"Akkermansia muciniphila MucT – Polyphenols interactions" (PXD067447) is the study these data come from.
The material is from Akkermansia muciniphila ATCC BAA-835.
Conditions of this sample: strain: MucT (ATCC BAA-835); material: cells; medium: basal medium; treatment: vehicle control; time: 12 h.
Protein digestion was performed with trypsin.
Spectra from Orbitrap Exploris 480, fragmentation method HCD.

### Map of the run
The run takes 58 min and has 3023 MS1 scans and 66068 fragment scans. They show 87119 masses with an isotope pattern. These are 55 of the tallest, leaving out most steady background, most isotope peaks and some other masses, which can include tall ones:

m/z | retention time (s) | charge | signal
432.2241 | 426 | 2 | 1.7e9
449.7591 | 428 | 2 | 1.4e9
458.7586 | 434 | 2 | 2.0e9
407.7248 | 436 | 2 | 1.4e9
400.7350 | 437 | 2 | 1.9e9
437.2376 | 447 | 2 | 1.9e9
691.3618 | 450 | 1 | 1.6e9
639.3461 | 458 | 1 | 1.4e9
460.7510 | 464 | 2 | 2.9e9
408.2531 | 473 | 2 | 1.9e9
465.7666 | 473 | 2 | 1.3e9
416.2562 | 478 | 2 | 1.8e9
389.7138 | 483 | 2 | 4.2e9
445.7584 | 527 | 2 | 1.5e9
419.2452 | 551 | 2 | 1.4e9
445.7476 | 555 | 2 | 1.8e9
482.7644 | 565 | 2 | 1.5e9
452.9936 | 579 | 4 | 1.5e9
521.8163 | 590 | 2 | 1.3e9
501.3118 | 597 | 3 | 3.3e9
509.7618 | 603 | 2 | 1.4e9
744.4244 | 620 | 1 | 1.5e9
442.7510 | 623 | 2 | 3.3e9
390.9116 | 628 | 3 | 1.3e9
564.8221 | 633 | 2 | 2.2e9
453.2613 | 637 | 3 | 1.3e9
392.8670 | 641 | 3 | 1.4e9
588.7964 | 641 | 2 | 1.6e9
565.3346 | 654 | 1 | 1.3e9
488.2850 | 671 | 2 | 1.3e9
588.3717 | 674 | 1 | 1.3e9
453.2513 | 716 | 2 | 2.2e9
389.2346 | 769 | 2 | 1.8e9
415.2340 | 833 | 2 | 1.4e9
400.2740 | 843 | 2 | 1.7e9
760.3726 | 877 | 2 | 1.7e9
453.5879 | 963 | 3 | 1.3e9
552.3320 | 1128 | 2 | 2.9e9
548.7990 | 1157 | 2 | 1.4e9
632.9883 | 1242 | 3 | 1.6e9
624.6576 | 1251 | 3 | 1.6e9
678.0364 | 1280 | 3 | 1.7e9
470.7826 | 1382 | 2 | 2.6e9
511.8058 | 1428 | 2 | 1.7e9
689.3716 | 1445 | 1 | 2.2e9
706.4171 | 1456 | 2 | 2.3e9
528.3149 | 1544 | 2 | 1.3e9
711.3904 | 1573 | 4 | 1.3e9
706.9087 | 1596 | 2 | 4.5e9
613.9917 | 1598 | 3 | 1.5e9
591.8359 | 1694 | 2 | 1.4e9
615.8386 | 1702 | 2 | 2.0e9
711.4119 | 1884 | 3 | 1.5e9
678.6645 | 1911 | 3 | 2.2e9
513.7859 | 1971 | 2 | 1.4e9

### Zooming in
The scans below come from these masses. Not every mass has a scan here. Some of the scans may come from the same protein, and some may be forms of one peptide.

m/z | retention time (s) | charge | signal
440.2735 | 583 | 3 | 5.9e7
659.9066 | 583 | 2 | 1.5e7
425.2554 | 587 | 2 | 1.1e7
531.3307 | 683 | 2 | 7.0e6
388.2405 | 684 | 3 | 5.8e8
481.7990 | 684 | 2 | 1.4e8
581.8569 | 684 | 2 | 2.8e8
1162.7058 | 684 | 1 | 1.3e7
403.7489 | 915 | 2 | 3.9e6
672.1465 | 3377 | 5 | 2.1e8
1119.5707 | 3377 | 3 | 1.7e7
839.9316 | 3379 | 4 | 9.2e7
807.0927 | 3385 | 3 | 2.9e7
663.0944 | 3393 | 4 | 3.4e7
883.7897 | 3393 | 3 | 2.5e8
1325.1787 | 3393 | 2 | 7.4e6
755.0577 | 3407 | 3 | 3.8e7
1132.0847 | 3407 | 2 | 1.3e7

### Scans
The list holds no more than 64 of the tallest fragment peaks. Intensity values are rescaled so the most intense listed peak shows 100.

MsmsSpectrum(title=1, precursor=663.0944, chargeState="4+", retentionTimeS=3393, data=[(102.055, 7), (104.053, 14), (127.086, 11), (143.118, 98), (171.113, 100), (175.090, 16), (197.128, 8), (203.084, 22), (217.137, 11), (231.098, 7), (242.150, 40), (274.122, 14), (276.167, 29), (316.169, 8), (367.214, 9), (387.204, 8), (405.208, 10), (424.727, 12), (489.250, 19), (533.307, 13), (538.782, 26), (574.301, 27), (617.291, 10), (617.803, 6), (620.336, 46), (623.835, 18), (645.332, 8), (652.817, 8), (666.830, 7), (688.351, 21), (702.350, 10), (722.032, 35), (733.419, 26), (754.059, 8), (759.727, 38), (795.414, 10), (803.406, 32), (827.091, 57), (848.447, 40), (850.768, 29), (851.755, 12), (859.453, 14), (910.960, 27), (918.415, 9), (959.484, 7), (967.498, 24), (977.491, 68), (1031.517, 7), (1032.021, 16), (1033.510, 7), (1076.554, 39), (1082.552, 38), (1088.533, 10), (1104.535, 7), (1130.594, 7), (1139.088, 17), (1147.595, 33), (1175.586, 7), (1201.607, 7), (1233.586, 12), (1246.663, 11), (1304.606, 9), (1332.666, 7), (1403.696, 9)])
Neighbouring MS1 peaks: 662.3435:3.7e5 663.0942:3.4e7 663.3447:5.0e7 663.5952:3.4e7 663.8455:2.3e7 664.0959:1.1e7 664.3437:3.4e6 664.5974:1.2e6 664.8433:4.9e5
Assigned peaks: 276.167: y2, 405.208: y3, 533.307: y4, 620.336: y5, 733.419: y6, 367.214: y6++, 848.447: y7, 424.727: y7++, 977.491: y8, 489.250: y8++, 1076.554: y9, 538.782: y9++, 1147.595: y10, 574.301: y10++, 1246.663: y11, 623.835: y11++, 688.351: y12++, 859.453: y15++, 910.960: y16++, 967.498: y17++, 645.332: y17+++, 1032.021: y18++, 1082.552: y19++, 722.032: y19+++, 1139.088: y20++, 759.727: y20+++, 803.406: y21+++, 827.091: y22+++, 850.768: y23+++, 171.113: b2, 242.150: b3, 1175.586: b11, 1403.696: b13, 702.350: b13++, 959.484: y8-H2O, 143.118: a2, 175.090: int(AM-CO), 203.084: int(AM), 231.098: int(TE), 274.122: int(AAM), 316.169: int(AML), 387.204: int(AAML), 102.055: imm(E), 104.053: imm(M)
Peptide call: VAAMLTELCKDVEVAVEDISKETR
ID confidence: confident, 99%

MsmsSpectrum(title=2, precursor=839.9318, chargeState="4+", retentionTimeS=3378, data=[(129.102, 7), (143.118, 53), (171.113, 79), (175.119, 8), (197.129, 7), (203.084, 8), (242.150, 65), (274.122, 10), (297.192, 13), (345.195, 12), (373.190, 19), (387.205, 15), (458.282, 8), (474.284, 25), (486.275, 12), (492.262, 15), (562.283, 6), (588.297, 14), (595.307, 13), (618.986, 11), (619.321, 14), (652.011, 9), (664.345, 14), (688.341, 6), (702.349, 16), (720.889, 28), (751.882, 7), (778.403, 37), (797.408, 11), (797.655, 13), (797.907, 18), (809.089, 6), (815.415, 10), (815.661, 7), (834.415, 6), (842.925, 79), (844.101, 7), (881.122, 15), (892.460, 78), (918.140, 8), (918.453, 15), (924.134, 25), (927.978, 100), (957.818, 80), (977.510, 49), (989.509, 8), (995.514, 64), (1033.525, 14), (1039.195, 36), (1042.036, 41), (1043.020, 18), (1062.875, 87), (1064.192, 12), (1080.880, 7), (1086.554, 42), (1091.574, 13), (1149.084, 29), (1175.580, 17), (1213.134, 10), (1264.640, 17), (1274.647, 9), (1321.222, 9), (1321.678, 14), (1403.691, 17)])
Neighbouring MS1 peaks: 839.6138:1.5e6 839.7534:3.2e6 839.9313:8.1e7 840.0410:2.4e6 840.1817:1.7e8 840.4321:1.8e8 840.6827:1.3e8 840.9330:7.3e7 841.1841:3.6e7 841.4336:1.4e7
Against scan 1, the neutral mass is about 707.35 Da heavier. Shared peaks include that scan's b2, b3, b11, b13 and b13++. Shifted by that mass, divided by the ion's charge: scan 1's y6++ to 720.889 (y11++ here), y7++ to 778.403 (y12++ here), y8++ to 842.925 (y13++ here), y9++ to 892.460 (y14++ here), y10++ to 927.978 (y15++ here).
Assigned peaks: 175.119: y1, 474.284: y3, 492.262: y7++, 664.345: y10++, 720.889: y11++, 778.403: y12++, 842.925: y13++, 562.283: y13+++, 892.460: y14++, 595.307: y14+++, 927.978: y15++, 618.986: y15+++, 977.510: y16++, 652.011: y16+++, 1042.036: y17++, 1091.574: y18++, 1149.084: y19++, 1213.134: y20++, 809.089: y20+++, 1264.640: y21++, 881.122: y22+++, 924.134: y23+++, 957.818: y24+++, 995.514: y25+++, 1039.195: y26+++, 1062.875: y27+++, 797.408: y27++++, 1086.554: y28+++, 171.113: b2, 242.150: b3, 373.190: b4, 486.275: b5, 1175.580: b11, 588.297: b11++, 1274.647: b12, 1403.691: b13, 702.349: b13++, 751.882: b14++, 834.415: y13-NH3++, 1033.525: y17-NH3++, 143.118: a2, 345.195: a4, 458.282: a5, 203.084: int(AM), 274.122: int(AAM), 387.205: int(AAML), 619.321: y15+++ isotope, 797.655: y27++++ isotope, 797.907: y27++++ 2nd isotope
Peptide call: VAAMLTELCKDVEVAVEDISKETRHDLWR
ID confidence: confident, 99%

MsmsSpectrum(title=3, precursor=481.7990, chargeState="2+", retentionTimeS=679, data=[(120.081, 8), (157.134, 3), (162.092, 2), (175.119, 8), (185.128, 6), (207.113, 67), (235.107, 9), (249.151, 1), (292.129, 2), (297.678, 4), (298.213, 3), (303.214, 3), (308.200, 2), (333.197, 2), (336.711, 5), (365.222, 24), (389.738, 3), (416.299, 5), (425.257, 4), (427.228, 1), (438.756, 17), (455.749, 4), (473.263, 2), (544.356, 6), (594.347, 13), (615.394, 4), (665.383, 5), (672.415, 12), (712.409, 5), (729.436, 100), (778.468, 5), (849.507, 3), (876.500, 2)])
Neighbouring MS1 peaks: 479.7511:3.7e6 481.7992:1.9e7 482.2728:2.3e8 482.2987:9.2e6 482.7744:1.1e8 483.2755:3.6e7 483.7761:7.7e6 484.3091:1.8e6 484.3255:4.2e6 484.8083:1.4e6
Assigned peaks: 175.119: y1, 303.214: y2, 249.151: y4++, 594.347: y5, 297.678: y5++, 665.383: y6, 333.197: y6++, 778.468: y7, 389.738: y7++, 849.507: y8, 425.257: y8++, 185.128: b2, 298.213: b3, 157.134: a2
Peptide call: IALAPHGKR
ID confidence: confident, 99%

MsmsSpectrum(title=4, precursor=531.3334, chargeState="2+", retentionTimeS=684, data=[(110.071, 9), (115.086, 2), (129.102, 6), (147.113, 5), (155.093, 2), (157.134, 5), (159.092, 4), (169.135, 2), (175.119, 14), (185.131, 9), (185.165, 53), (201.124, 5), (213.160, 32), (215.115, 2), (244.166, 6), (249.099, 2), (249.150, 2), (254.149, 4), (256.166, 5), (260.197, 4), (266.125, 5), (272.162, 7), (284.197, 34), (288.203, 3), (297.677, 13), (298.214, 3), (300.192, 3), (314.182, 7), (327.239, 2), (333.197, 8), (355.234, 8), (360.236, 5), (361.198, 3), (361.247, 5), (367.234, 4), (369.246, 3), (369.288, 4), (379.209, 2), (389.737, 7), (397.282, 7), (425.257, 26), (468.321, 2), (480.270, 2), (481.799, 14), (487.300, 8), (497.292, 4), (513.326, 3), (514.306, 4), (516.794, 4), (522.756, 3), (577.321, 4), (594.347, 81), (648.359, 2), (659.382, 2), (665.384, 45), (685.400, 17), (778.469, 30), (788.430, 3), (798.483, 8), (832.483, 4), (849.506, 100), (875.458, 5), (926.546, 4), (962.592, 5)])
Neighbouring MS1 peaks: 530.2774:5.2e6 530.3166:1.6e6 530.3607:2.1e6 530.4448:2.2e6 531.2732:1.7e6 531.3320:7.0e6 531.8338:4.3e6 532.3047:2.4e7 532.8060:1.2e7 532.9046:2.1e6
Compared with scan 3, the neutral mass is about 99.07 Da heavier. The two peak together, so the shorter may have broken off the longer in the ion source. Shared peaks include scan 3's y5, y5++, y6, y6++, y7, y7++, y8 and y8++. Moved by the same mass: that scan's b2 to 284.197 (b3 here), b3 to 397.282 (b4 here).
Assigned peaks: 175.119: y1, 360.236: y3, 497.292: y4, 594.347: y5, 297.677: y5++, 665.384: y6, 333.197: y6++, 778.469: y7, 389.737: y7++, 849.506: y8, 425.257: y8++, 962.592: y9, 481.799: y9++, 213.160: b2, 284.197: b3, 397.282: b4, 468.321: b5, 480.270: y4-NH3, 577.321: y5-NH3, 648.359: y6-NH3, 832.483: y8-NH3, 185.165: a2, 369.288: a4, 256.166: int(ALA), 298.214: int(IAL), 110.071: imm(H)
Peptide call: VIALAPHGKR
ID confidence: confident, 99%

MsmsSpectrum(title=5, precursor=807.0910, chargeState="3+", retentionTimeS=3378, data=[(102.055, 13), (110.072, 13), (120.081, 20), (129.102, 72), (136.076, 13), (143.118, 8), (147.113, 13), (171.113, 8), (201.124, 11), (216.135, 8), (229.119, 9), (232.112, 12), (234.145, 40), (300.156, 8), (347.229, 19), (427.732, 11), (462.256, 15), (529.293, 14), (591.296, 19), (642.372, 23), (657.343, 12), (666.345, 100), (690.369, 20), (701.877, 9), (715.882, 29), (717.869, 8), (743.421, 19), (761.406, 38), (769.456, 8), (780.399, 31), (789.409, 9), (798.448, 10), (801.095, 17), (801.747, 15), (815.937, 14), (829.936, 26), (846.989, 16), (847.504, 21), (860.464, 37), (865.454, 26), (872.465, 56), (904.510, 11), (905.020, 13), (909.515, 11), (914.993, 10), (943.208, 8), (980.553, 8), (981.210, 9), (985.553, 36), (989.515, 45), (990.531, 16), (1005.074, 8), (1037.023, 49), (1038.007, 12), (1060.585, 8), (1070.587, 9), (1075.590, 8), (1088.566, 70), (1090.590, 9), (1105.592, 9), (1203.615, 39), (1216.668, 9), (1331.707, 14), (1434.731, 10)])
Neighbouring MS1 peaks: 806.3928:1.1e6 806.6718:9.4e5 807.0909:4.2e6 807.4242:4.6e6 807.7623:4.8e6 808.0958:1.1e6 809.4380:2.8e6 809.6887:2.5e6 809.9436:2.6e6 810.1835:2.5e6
Assigned peaks: 147.113: y1, 234.145: y2, 347.229: y3, 462.256: y4, 591.296: y5, 690.369: y6, 761.406: y7, 860.464: y8, 989.515: y9, 1203.615: y11, 1434.731: y13, 717.869: y13++, 529.293: b5, 642.372: b6, 743.421: b7, 872.465: b8, 985.553: b9, 1088.566: b10, 1216.668: b11, 666.345: b12++, 715.882: b13++, 780.399: b14++, 829.936: b15++, 865.454: b16++, 914.993: b17++, 1037.023: b19++, 129.102: y1-H2O, 216.135: y2-H2O, 1070.587: y10-H2O, 120.081: b2-NH3++, 427.732: b8-H2O++, 657.343: b12-H2O++, 801.095: prec-H2O+++, 143.118: int(VA-CO), 171.113: int(VA), 201.124: int(IS), 229.119: int(VE), 232.112: int(CK), 300.156: int(EVA), 102.055: imm(E)
Peptide call: RVAAMLTELCKDVEVAVEDISK
ID confidence: confident, 99%

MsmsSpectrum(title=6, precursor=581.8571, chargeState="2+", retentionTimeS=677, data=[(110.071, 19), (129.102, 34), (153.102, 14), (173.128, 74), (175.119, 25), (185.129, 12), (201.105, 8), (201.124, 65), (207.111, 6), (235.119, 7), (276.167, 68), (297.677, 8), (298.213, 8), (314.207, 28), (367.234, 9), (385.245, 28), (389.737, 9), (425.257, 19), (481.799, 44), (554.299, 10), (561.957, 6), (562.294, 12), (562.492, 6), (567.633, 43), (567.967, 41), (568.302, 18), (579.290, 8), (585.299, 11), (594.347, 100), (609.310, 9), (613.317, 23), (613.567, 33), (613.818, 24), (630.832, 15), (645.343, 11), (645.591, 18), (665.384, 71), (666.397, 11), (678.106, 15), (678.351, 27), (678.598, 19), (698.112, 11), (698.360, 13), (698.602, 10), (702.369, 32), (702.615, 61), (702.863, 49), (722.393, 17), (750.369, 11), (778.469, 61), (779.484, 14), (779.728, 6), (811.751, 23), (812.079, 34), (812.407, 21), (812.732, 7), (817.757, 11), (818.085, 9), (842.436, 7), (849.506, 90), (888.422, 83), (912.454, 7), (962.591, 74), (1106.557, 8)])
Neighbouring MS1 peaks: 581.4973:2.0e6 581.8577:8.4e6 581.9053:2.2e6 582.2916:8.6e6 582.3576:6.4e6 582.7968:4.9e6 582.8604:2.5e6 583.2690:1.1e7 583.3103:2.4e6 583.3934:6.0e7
Relative to scan 4, the neutral mass is about 101.05 Da heavier. The two peak together, so the shorter may have broken off the longer in the ion source. Shared peaks include scan 4's y5++, y6, y7, y7++, y8, y8++, y9 and y9++. Shifted by that mass: that scan's b2 to 314.207 (b3 here), b3 to 385.245 (b4 here).
Assigned peaks: 175.119: y1, 594.347: y5, 297.677: y5++, 665.384: y6, 778.469: y7, 389.737: y7++, 849.506: y8, 425.257: y8++, 962.591: y9, 481.799: y9++, 201.124: b2, 314.207: b3, 385.245: b4, 367.234: b4-H2O, 173.128: a2, 185.129: int(IA), 235.119: int(PH), 298.213: int(IAL), 110.071: imm(H)
Peptide call: TVIALAPHGKR
ID confidence: confident, 99%

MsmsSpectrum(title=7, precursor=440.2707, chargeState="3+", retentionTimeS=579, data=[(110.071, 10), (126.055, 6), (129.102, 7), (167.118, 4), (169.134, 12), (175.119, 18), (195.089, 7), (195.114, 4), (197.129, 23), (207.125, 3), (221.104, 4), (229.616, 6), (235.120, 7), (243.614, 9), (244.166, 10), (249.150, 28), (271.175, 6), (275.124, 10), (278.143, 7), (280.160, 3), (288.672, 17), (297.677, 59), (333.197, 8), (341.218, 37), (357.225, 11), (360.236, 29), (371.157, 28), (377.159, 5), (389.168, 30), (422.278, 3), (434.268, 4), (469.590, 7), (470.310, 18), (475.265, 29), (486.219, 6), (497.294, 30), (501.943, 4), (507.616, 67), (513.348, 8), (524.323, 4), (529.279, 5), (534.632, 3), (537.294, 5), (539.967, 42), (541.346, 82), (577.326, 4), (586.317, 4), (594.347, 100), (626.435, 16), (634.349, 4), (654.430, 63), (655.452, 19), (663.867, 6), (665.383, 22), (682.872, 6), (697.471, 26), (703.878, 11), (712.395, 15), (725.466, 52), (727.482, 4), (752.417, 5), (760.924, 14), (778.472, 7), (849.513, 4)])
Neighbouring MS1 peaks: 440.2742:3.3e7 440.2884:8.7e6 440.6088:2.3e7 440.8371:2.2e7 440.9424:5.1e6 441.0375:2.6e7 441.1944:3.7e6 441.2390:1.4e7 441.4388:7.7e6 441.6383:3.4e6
Compared with scan 6, the neutral mass is about 156.09 Da heavier. Shared peaks include that scan's y1, y5, y5++, y6, y7 and y8. Shifted by that mass: that scan's b2 to 357.225 (b3 here), b3 to 470.310 (b4 here), b4 to 541.346 (b5 here).
Assigned peaks: 175.119: y1, 360.236: y3, 497.294: y4, 249.150: y4++, 594.347: y5, 297.677: y5++, 665.383: y6, 333.197: y6++, 778.472: y7, 849.513: y8, 357.225: b3, 470.310: b4, 541.346: b5, 271.175: b5++, 654.430: b6, 725.466: b7, 577.326: y5-NH3, 524.323: b5-NH3, 513.348: a5, 626.435: a6, 697.471: a7, 434.268: prec-H2O+++, 195.089: int(HG), 207.125: int(PH-CO), 235.120: int(PH), 110.071: imm(H)
Peptide call: RTVIALAPHGKR
ID confidence: probable, 90%

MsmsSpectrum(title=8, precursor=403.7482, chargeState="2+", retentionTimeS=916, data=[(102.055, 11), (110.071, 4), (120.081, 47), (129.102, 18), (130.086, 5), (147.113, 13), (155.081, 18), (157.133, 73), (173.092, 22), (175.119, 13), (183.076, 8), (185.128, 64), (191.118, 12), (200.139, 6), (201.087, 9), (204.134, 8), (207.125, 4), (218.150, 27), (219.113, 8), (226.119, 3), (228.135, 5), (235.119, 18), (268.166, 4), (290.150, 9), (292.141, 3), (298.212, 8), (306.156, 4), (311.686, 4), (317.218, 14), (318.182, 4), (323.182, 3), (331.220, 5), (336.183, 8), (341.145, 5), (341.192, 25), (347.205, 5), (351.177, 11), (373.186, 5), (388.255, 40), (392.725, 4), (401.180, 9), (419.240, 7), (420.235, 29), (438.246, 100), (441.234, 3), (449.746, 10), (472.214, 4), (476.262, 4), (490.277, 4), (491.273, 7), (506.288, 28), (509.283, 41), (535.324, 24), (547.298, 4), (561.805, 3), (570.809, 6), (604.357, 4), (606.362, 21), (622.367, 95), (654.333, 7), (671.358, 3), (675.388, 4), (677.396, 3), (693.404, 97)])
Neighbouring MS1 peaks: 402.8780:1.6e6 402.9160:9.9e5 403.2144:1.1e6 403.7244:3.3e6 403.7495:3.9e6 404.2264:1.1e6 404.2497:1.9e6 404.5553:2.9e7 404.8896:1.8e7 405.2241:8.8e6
Relative to scan 3, this peptide measures about 156.10 Da lighter. Recurring here: that scan's b2 and b3. Moved by the same mass, divided by the ion's charge: scan 3's y2 to 147.113 (y1 here), y5 to 438.246 (y4 here), y6 to 509.283 (y5 here), y7 to 622.367 (y6 here), y7++ to 311.686 (y6++ here).
Assigned peaks: 147.113: y1, 204.134: y2, 341.192: y3, 438.246: y4, 509.283: y5, 622.367: y6, 311.686: y6++, 693.404: y7, 347.205: y7++, 185.128: b2, 298.212: b3, 129.102: y1-H2O, 130.086: y1-NH3, 323.182: y3-H2O, 420.235: y4-H2O, 157.133: a2, 207.125: int(PH-CO), 235.119: int(PH), 292.141: int(PHG), 306.156: int(APH), 419.240: int(LAPH), 110.071: imm(H)
Peptide call: IALAPHGK
ID confidence: confident, 99%

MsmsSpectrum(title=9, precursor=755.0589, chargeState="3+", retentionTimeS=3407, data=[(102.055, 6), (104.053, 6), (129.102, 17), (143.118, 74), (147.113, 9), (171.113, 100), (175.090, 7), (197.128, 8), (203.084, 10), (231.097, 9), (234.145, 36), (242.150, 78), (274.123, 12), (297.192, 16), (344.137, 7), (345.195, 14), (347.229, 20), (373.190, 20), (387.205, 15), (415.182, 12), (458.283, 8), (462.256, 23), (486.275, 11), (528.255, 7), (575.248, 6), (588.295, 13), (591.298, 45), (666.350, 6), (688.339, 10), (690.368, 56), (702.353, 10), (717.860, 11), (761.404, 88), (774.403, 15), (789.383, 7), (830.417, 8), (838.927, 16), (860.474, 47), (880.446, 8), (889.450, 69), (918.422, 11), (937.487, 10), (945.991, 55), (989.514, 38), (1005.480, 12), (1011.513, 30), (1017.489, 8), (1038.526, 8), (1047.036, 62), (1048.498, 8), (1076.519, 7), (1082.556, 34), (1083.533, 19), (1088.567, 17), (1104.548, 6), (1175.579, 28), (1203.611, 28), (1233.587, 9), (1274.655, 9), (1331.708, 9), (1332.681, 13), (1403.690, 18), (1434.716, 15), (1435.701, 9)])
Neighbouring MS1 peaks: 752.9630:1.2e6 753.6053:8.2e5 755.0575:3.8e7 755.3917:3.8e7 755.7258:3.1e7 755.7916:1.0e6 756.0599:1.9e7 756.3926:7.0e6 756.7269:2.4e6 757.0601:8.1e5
Relative to scan 5, the neutral mass is about 156.10 Da lighter. The peaks in common include scan 5's y5, y6, y7, y8, y9, y11, y13 and y13++. Shifted by that mass, divided by the ion's charge: that scan's b5 to 373.190 (b4 here), b6 to 486.275 (b5 here), b12++ to 588.295 (b11++ here), b14++ to 702.353 (b13++ here).
Assigned peaks: 147.113: y1, 234.145: y2, 347.229: y3, 462.256: y4, 591.298: y5, 690.368: y6, 761.404: y7, 860.474: y8, 989.514: y9, 1203.611: y11, 1331.708: y12, 666.350: y12++, 1434.716: y13, 717.860: y13++, 774.403: y14++, 838.927: y15++, 889.450: y16++, 945.991: y17++, 1011.513: y18++, 1047.036: y19++, 1082.556: y20++, 171.113: b2, 242.150: b3, 373.190: b4, 486.275: b5, 1175.579: b11, 588.295: b11++, 1274.655: b12, 1403.690: b13, 702.353: b13++, 129.102: y1-H2O, 830.417: y15-NH3++, 880.446: y16-H2O++, 937.487: y17-NH3++, 1038.526: y19-NH3++, 143.118: a2, 345.195: a4, 458.283: a5, 175.090: int(AM-CO), 203.084: int(AM), 231.097: int(TE), 274.123: int(AAM), 387.205: int(AAML), 415.182: int(AVED), 102.055: imm(E), 104.053: imm(M)
Peptide call: VAAMLTELCKDVEVAVEDISK
ID confidence: confident, 99%

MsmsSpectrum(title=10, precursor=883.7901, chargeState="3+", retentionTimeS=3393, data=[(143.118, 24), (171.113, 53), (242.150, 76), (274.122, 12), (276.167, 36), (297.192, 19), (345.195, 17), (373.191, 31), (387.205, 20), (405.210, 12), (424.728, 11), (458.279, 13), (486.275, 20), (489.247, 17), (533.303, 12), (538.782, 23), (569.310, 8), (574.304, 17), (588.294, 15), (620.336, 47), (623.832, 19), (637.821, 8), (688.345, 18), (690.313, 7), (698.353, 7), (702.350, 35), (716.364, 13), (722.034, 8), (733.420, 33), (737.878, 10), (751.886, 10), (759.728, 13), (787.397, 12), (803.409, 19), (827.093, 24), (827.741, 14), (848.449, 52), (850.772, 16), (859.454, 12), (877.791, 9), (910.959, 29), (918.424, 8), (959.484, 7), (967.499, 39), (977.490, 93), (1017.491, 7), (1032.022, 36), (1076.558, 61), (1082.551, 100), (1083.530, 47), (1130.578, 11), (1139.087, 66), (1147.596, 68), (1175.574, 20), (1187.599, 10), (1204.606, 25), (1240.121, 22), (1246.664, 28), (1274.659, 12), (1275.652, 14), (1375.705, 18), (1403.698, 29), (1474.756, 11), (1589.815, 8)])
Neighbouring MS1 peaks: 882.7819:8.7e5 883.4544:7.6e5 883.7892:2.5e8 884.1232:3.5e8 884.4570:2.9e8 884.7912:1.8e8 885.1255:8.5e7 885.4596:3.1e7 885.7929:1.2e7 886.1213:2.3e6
The same neutral mass as scan 1, at another charge and at about the same time. Recurring here: that scan's y11++, y15++, y16++, y17++, y18++, y19++, y20++ and y21+++.
Assigned peaks: 276.167: y2, 405.210: y3, 533.303: y4, 620.336: y5, 733.420: y6, 848.449: y7, 424.728: y7++, 977.490: y8, 489.247: y8++, 1076.558: y9, 538.782: y9++, 1147.596: y10, 574.304: y10++, 1246.664: y11, 623.832: y11++, 1375.705: y12, 1589.815: y14, 859.454: y15++, 910.959: y16++, 967.499: y17++, 1032.022: y18++, 1082.551: y19++, 1139.087: y20++, 1204.606: y21++, 803.409: y21+++, 1240.121: y22++, 1275.652: y23++, 171.113: b2, 242.150: b3, 373.191: b4, 486.275: b5, 716.364: b7, 1175.574: b11, 588.294: b11++, 1274.659: b12, 637.821: b12++, 1403.698: b13, 702.350: b13++, 751.886: b14++, 787.397: b15++, 1187.599: b22++, 959.484: y8-H2O, 1130.578: y10-NH3, 569.310: b6-H2O, 698.353: b7-H2O, 143.118: a2, 345.195: a4, 458.279: a5, 877.791: prec-H2O+++, 274.122: int(AAM), 387.205: int(AAML)
Peptide call: VAAMLTELCKDVEVAVEDISKETR
ID confidence: confident, 99%

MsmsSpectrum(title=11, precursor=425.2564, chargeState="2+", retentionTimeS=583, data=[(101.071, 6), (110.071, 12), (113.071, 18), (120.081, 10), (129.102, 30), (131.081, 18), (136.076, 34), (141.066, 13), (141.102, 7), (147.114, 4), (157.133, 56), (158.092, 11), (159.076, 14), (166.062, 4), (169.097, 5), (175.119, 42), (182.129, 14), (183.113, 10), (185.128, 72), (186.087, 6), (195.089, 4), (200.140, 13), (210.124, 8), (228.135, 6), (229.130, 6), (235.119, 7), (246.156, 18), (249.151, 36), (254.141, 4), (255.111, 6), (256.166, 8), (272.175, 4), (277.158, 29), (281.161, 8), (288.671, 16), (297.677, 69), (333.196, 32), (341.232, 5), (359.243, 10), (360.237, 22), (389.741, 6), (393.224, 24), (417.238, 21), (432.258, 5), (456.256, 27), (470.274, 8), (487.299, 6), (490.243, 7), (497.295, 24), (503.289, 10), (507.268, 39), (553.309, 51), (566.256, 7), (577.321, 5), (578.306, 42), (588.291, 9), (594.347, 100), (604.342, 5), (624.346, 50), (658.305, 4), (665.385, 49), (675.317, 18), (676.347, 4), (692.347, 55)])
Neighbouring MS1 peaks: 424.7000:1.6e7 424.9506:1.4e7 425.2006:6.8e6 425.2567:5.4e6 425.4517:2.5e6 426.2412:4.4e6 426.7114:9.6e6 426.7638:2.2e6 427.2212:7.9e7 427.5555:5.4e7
Against scan 3, this peptide measures about 113.09 Da lighter. Shared peaks include scan 3's y1, y4++, y5, y5++, y6, y6++ and y7++. Moved by the same mass: that scan's b3 to 185.128 (b2 here).
Assigned peaks: 175.119: y1, 360.237: y3, 497.295: y4, 249.151: y4++, 594.347: y5, 297.677: y5++, 665.385: y6, 333.196: y6++, 389.741: y7++, 185.128: b2, 256.166: b3, 158.092: y1-NH3, 577.321: y5-NH3, 157.133: a2, 141.102: int(AP-CO), 169.097: int(AP), 195.089: int(HG), 235.119: int(PH), 110.071: imm(H)
Peptide call: ALAPHGKR
ID confidence: confident, 99%

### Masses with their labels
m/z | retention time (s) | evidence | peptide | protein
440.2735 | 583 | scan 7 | RTVIALAPHGKR | Transcriptional regulator, MarR family with acetyltransferase activity (B2UQD2)
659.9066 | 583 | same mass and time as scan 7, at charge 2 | RTVIALAPHGKR | Transcriptional regulator, MarR family with acetyltransferase activity (B2UQD2)
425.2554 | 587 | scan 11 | ALAPHGKR | Transcriptional regulator, MarR family with acetyltransferase activity (B2UQD2)
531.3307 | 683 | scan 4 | VIALAPHGKR | Transcriptional regulator, MarR family with acetyltransferase activity (B2UQD2)
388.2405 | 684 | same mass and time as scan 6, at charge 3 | TVIALAPHGKR | Transcriptional regulator, MarR family with acetyltransferase activity (B2UQD2)
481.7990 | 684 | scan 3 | IALAPHGKR | Transcriptional regulator, MarR family with acetyltransferase activity (B2UQD2)
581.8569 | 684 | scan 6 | TVIALAPHGKR | Transcriptional regulator, MarR family with acetyltransferase activity (B2UQD2)
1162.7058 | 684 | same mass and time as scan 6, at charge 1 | TVIALAPHGKR | Transcriptional regulator, MarR family with acetyltransferase activity (B2UQD2)
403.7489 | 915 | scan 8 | IALAPHGK | Transcriptional regulator, MarR family with acetyltransferase activity (B2UQD2)
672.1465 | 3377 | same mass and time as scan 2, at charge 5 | VAAMLTELCKDVEVAVEDISKETRHDLWR | Transcriptional regulator, MarR family with acetyltransferase activity (B2UQD2)
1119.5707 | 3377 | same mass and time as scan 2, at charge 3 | VAAMLTELCKDVEVAVEDISKETRHDLWR | Transcriptional regulator, MarR family with acetyltransferase activity (B2UQD2)
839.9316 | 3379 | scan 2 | VAAMLTELCKDVEVAVEDISKETRHDLWR | Transcriptional regulator, MarR family with acetyltransferase activity (B2UQD2)
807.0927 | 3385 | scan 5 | RVAAMLTELCKDVEVAVEDISK | Transcriptional regulator, MarR family with acetyltransferase activity (B2UQD2)
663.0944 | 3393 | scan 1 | VAAMLTELCKDVEVAVEDISKETR | Transcriptional regulator, MarR family with acetyltransferase activity (B2UQD2)
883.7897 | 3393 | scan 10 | VAAMLTELCKDVEVAVEDISKETR | Transcriptional regulator, MarR family with acetyltransferase activity (B2UQD2)
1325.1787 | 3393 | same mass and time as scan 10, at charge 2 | VAAMLTELCKDVEVAVEDISKETR | Transcriptional regulator, MarR family with acetyltransferase activity (B2UQD2)
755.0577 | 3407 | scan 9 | VAAMLTELCKDVEVAVEDISK | Transcriptional regulator, MarR family with acetyltransferase activity (B2UQD2)
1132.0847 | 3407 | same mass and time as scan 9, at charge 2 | VAAMLTELCKDVEVAVEDISK | Transcriptional regulator, MarR family with acetyltransferase activity (B2UQD2)

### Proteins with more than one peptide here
- Scans 1, 2, 3, 4, 5, 6, 7, 8, 9, 10 and 11: 10 peptides of Transcriptional regulator, MarR family with acetyltransferase activity (Amuc_0834, B2UQD2). These scans cover residues 95-135 of its 318 residues.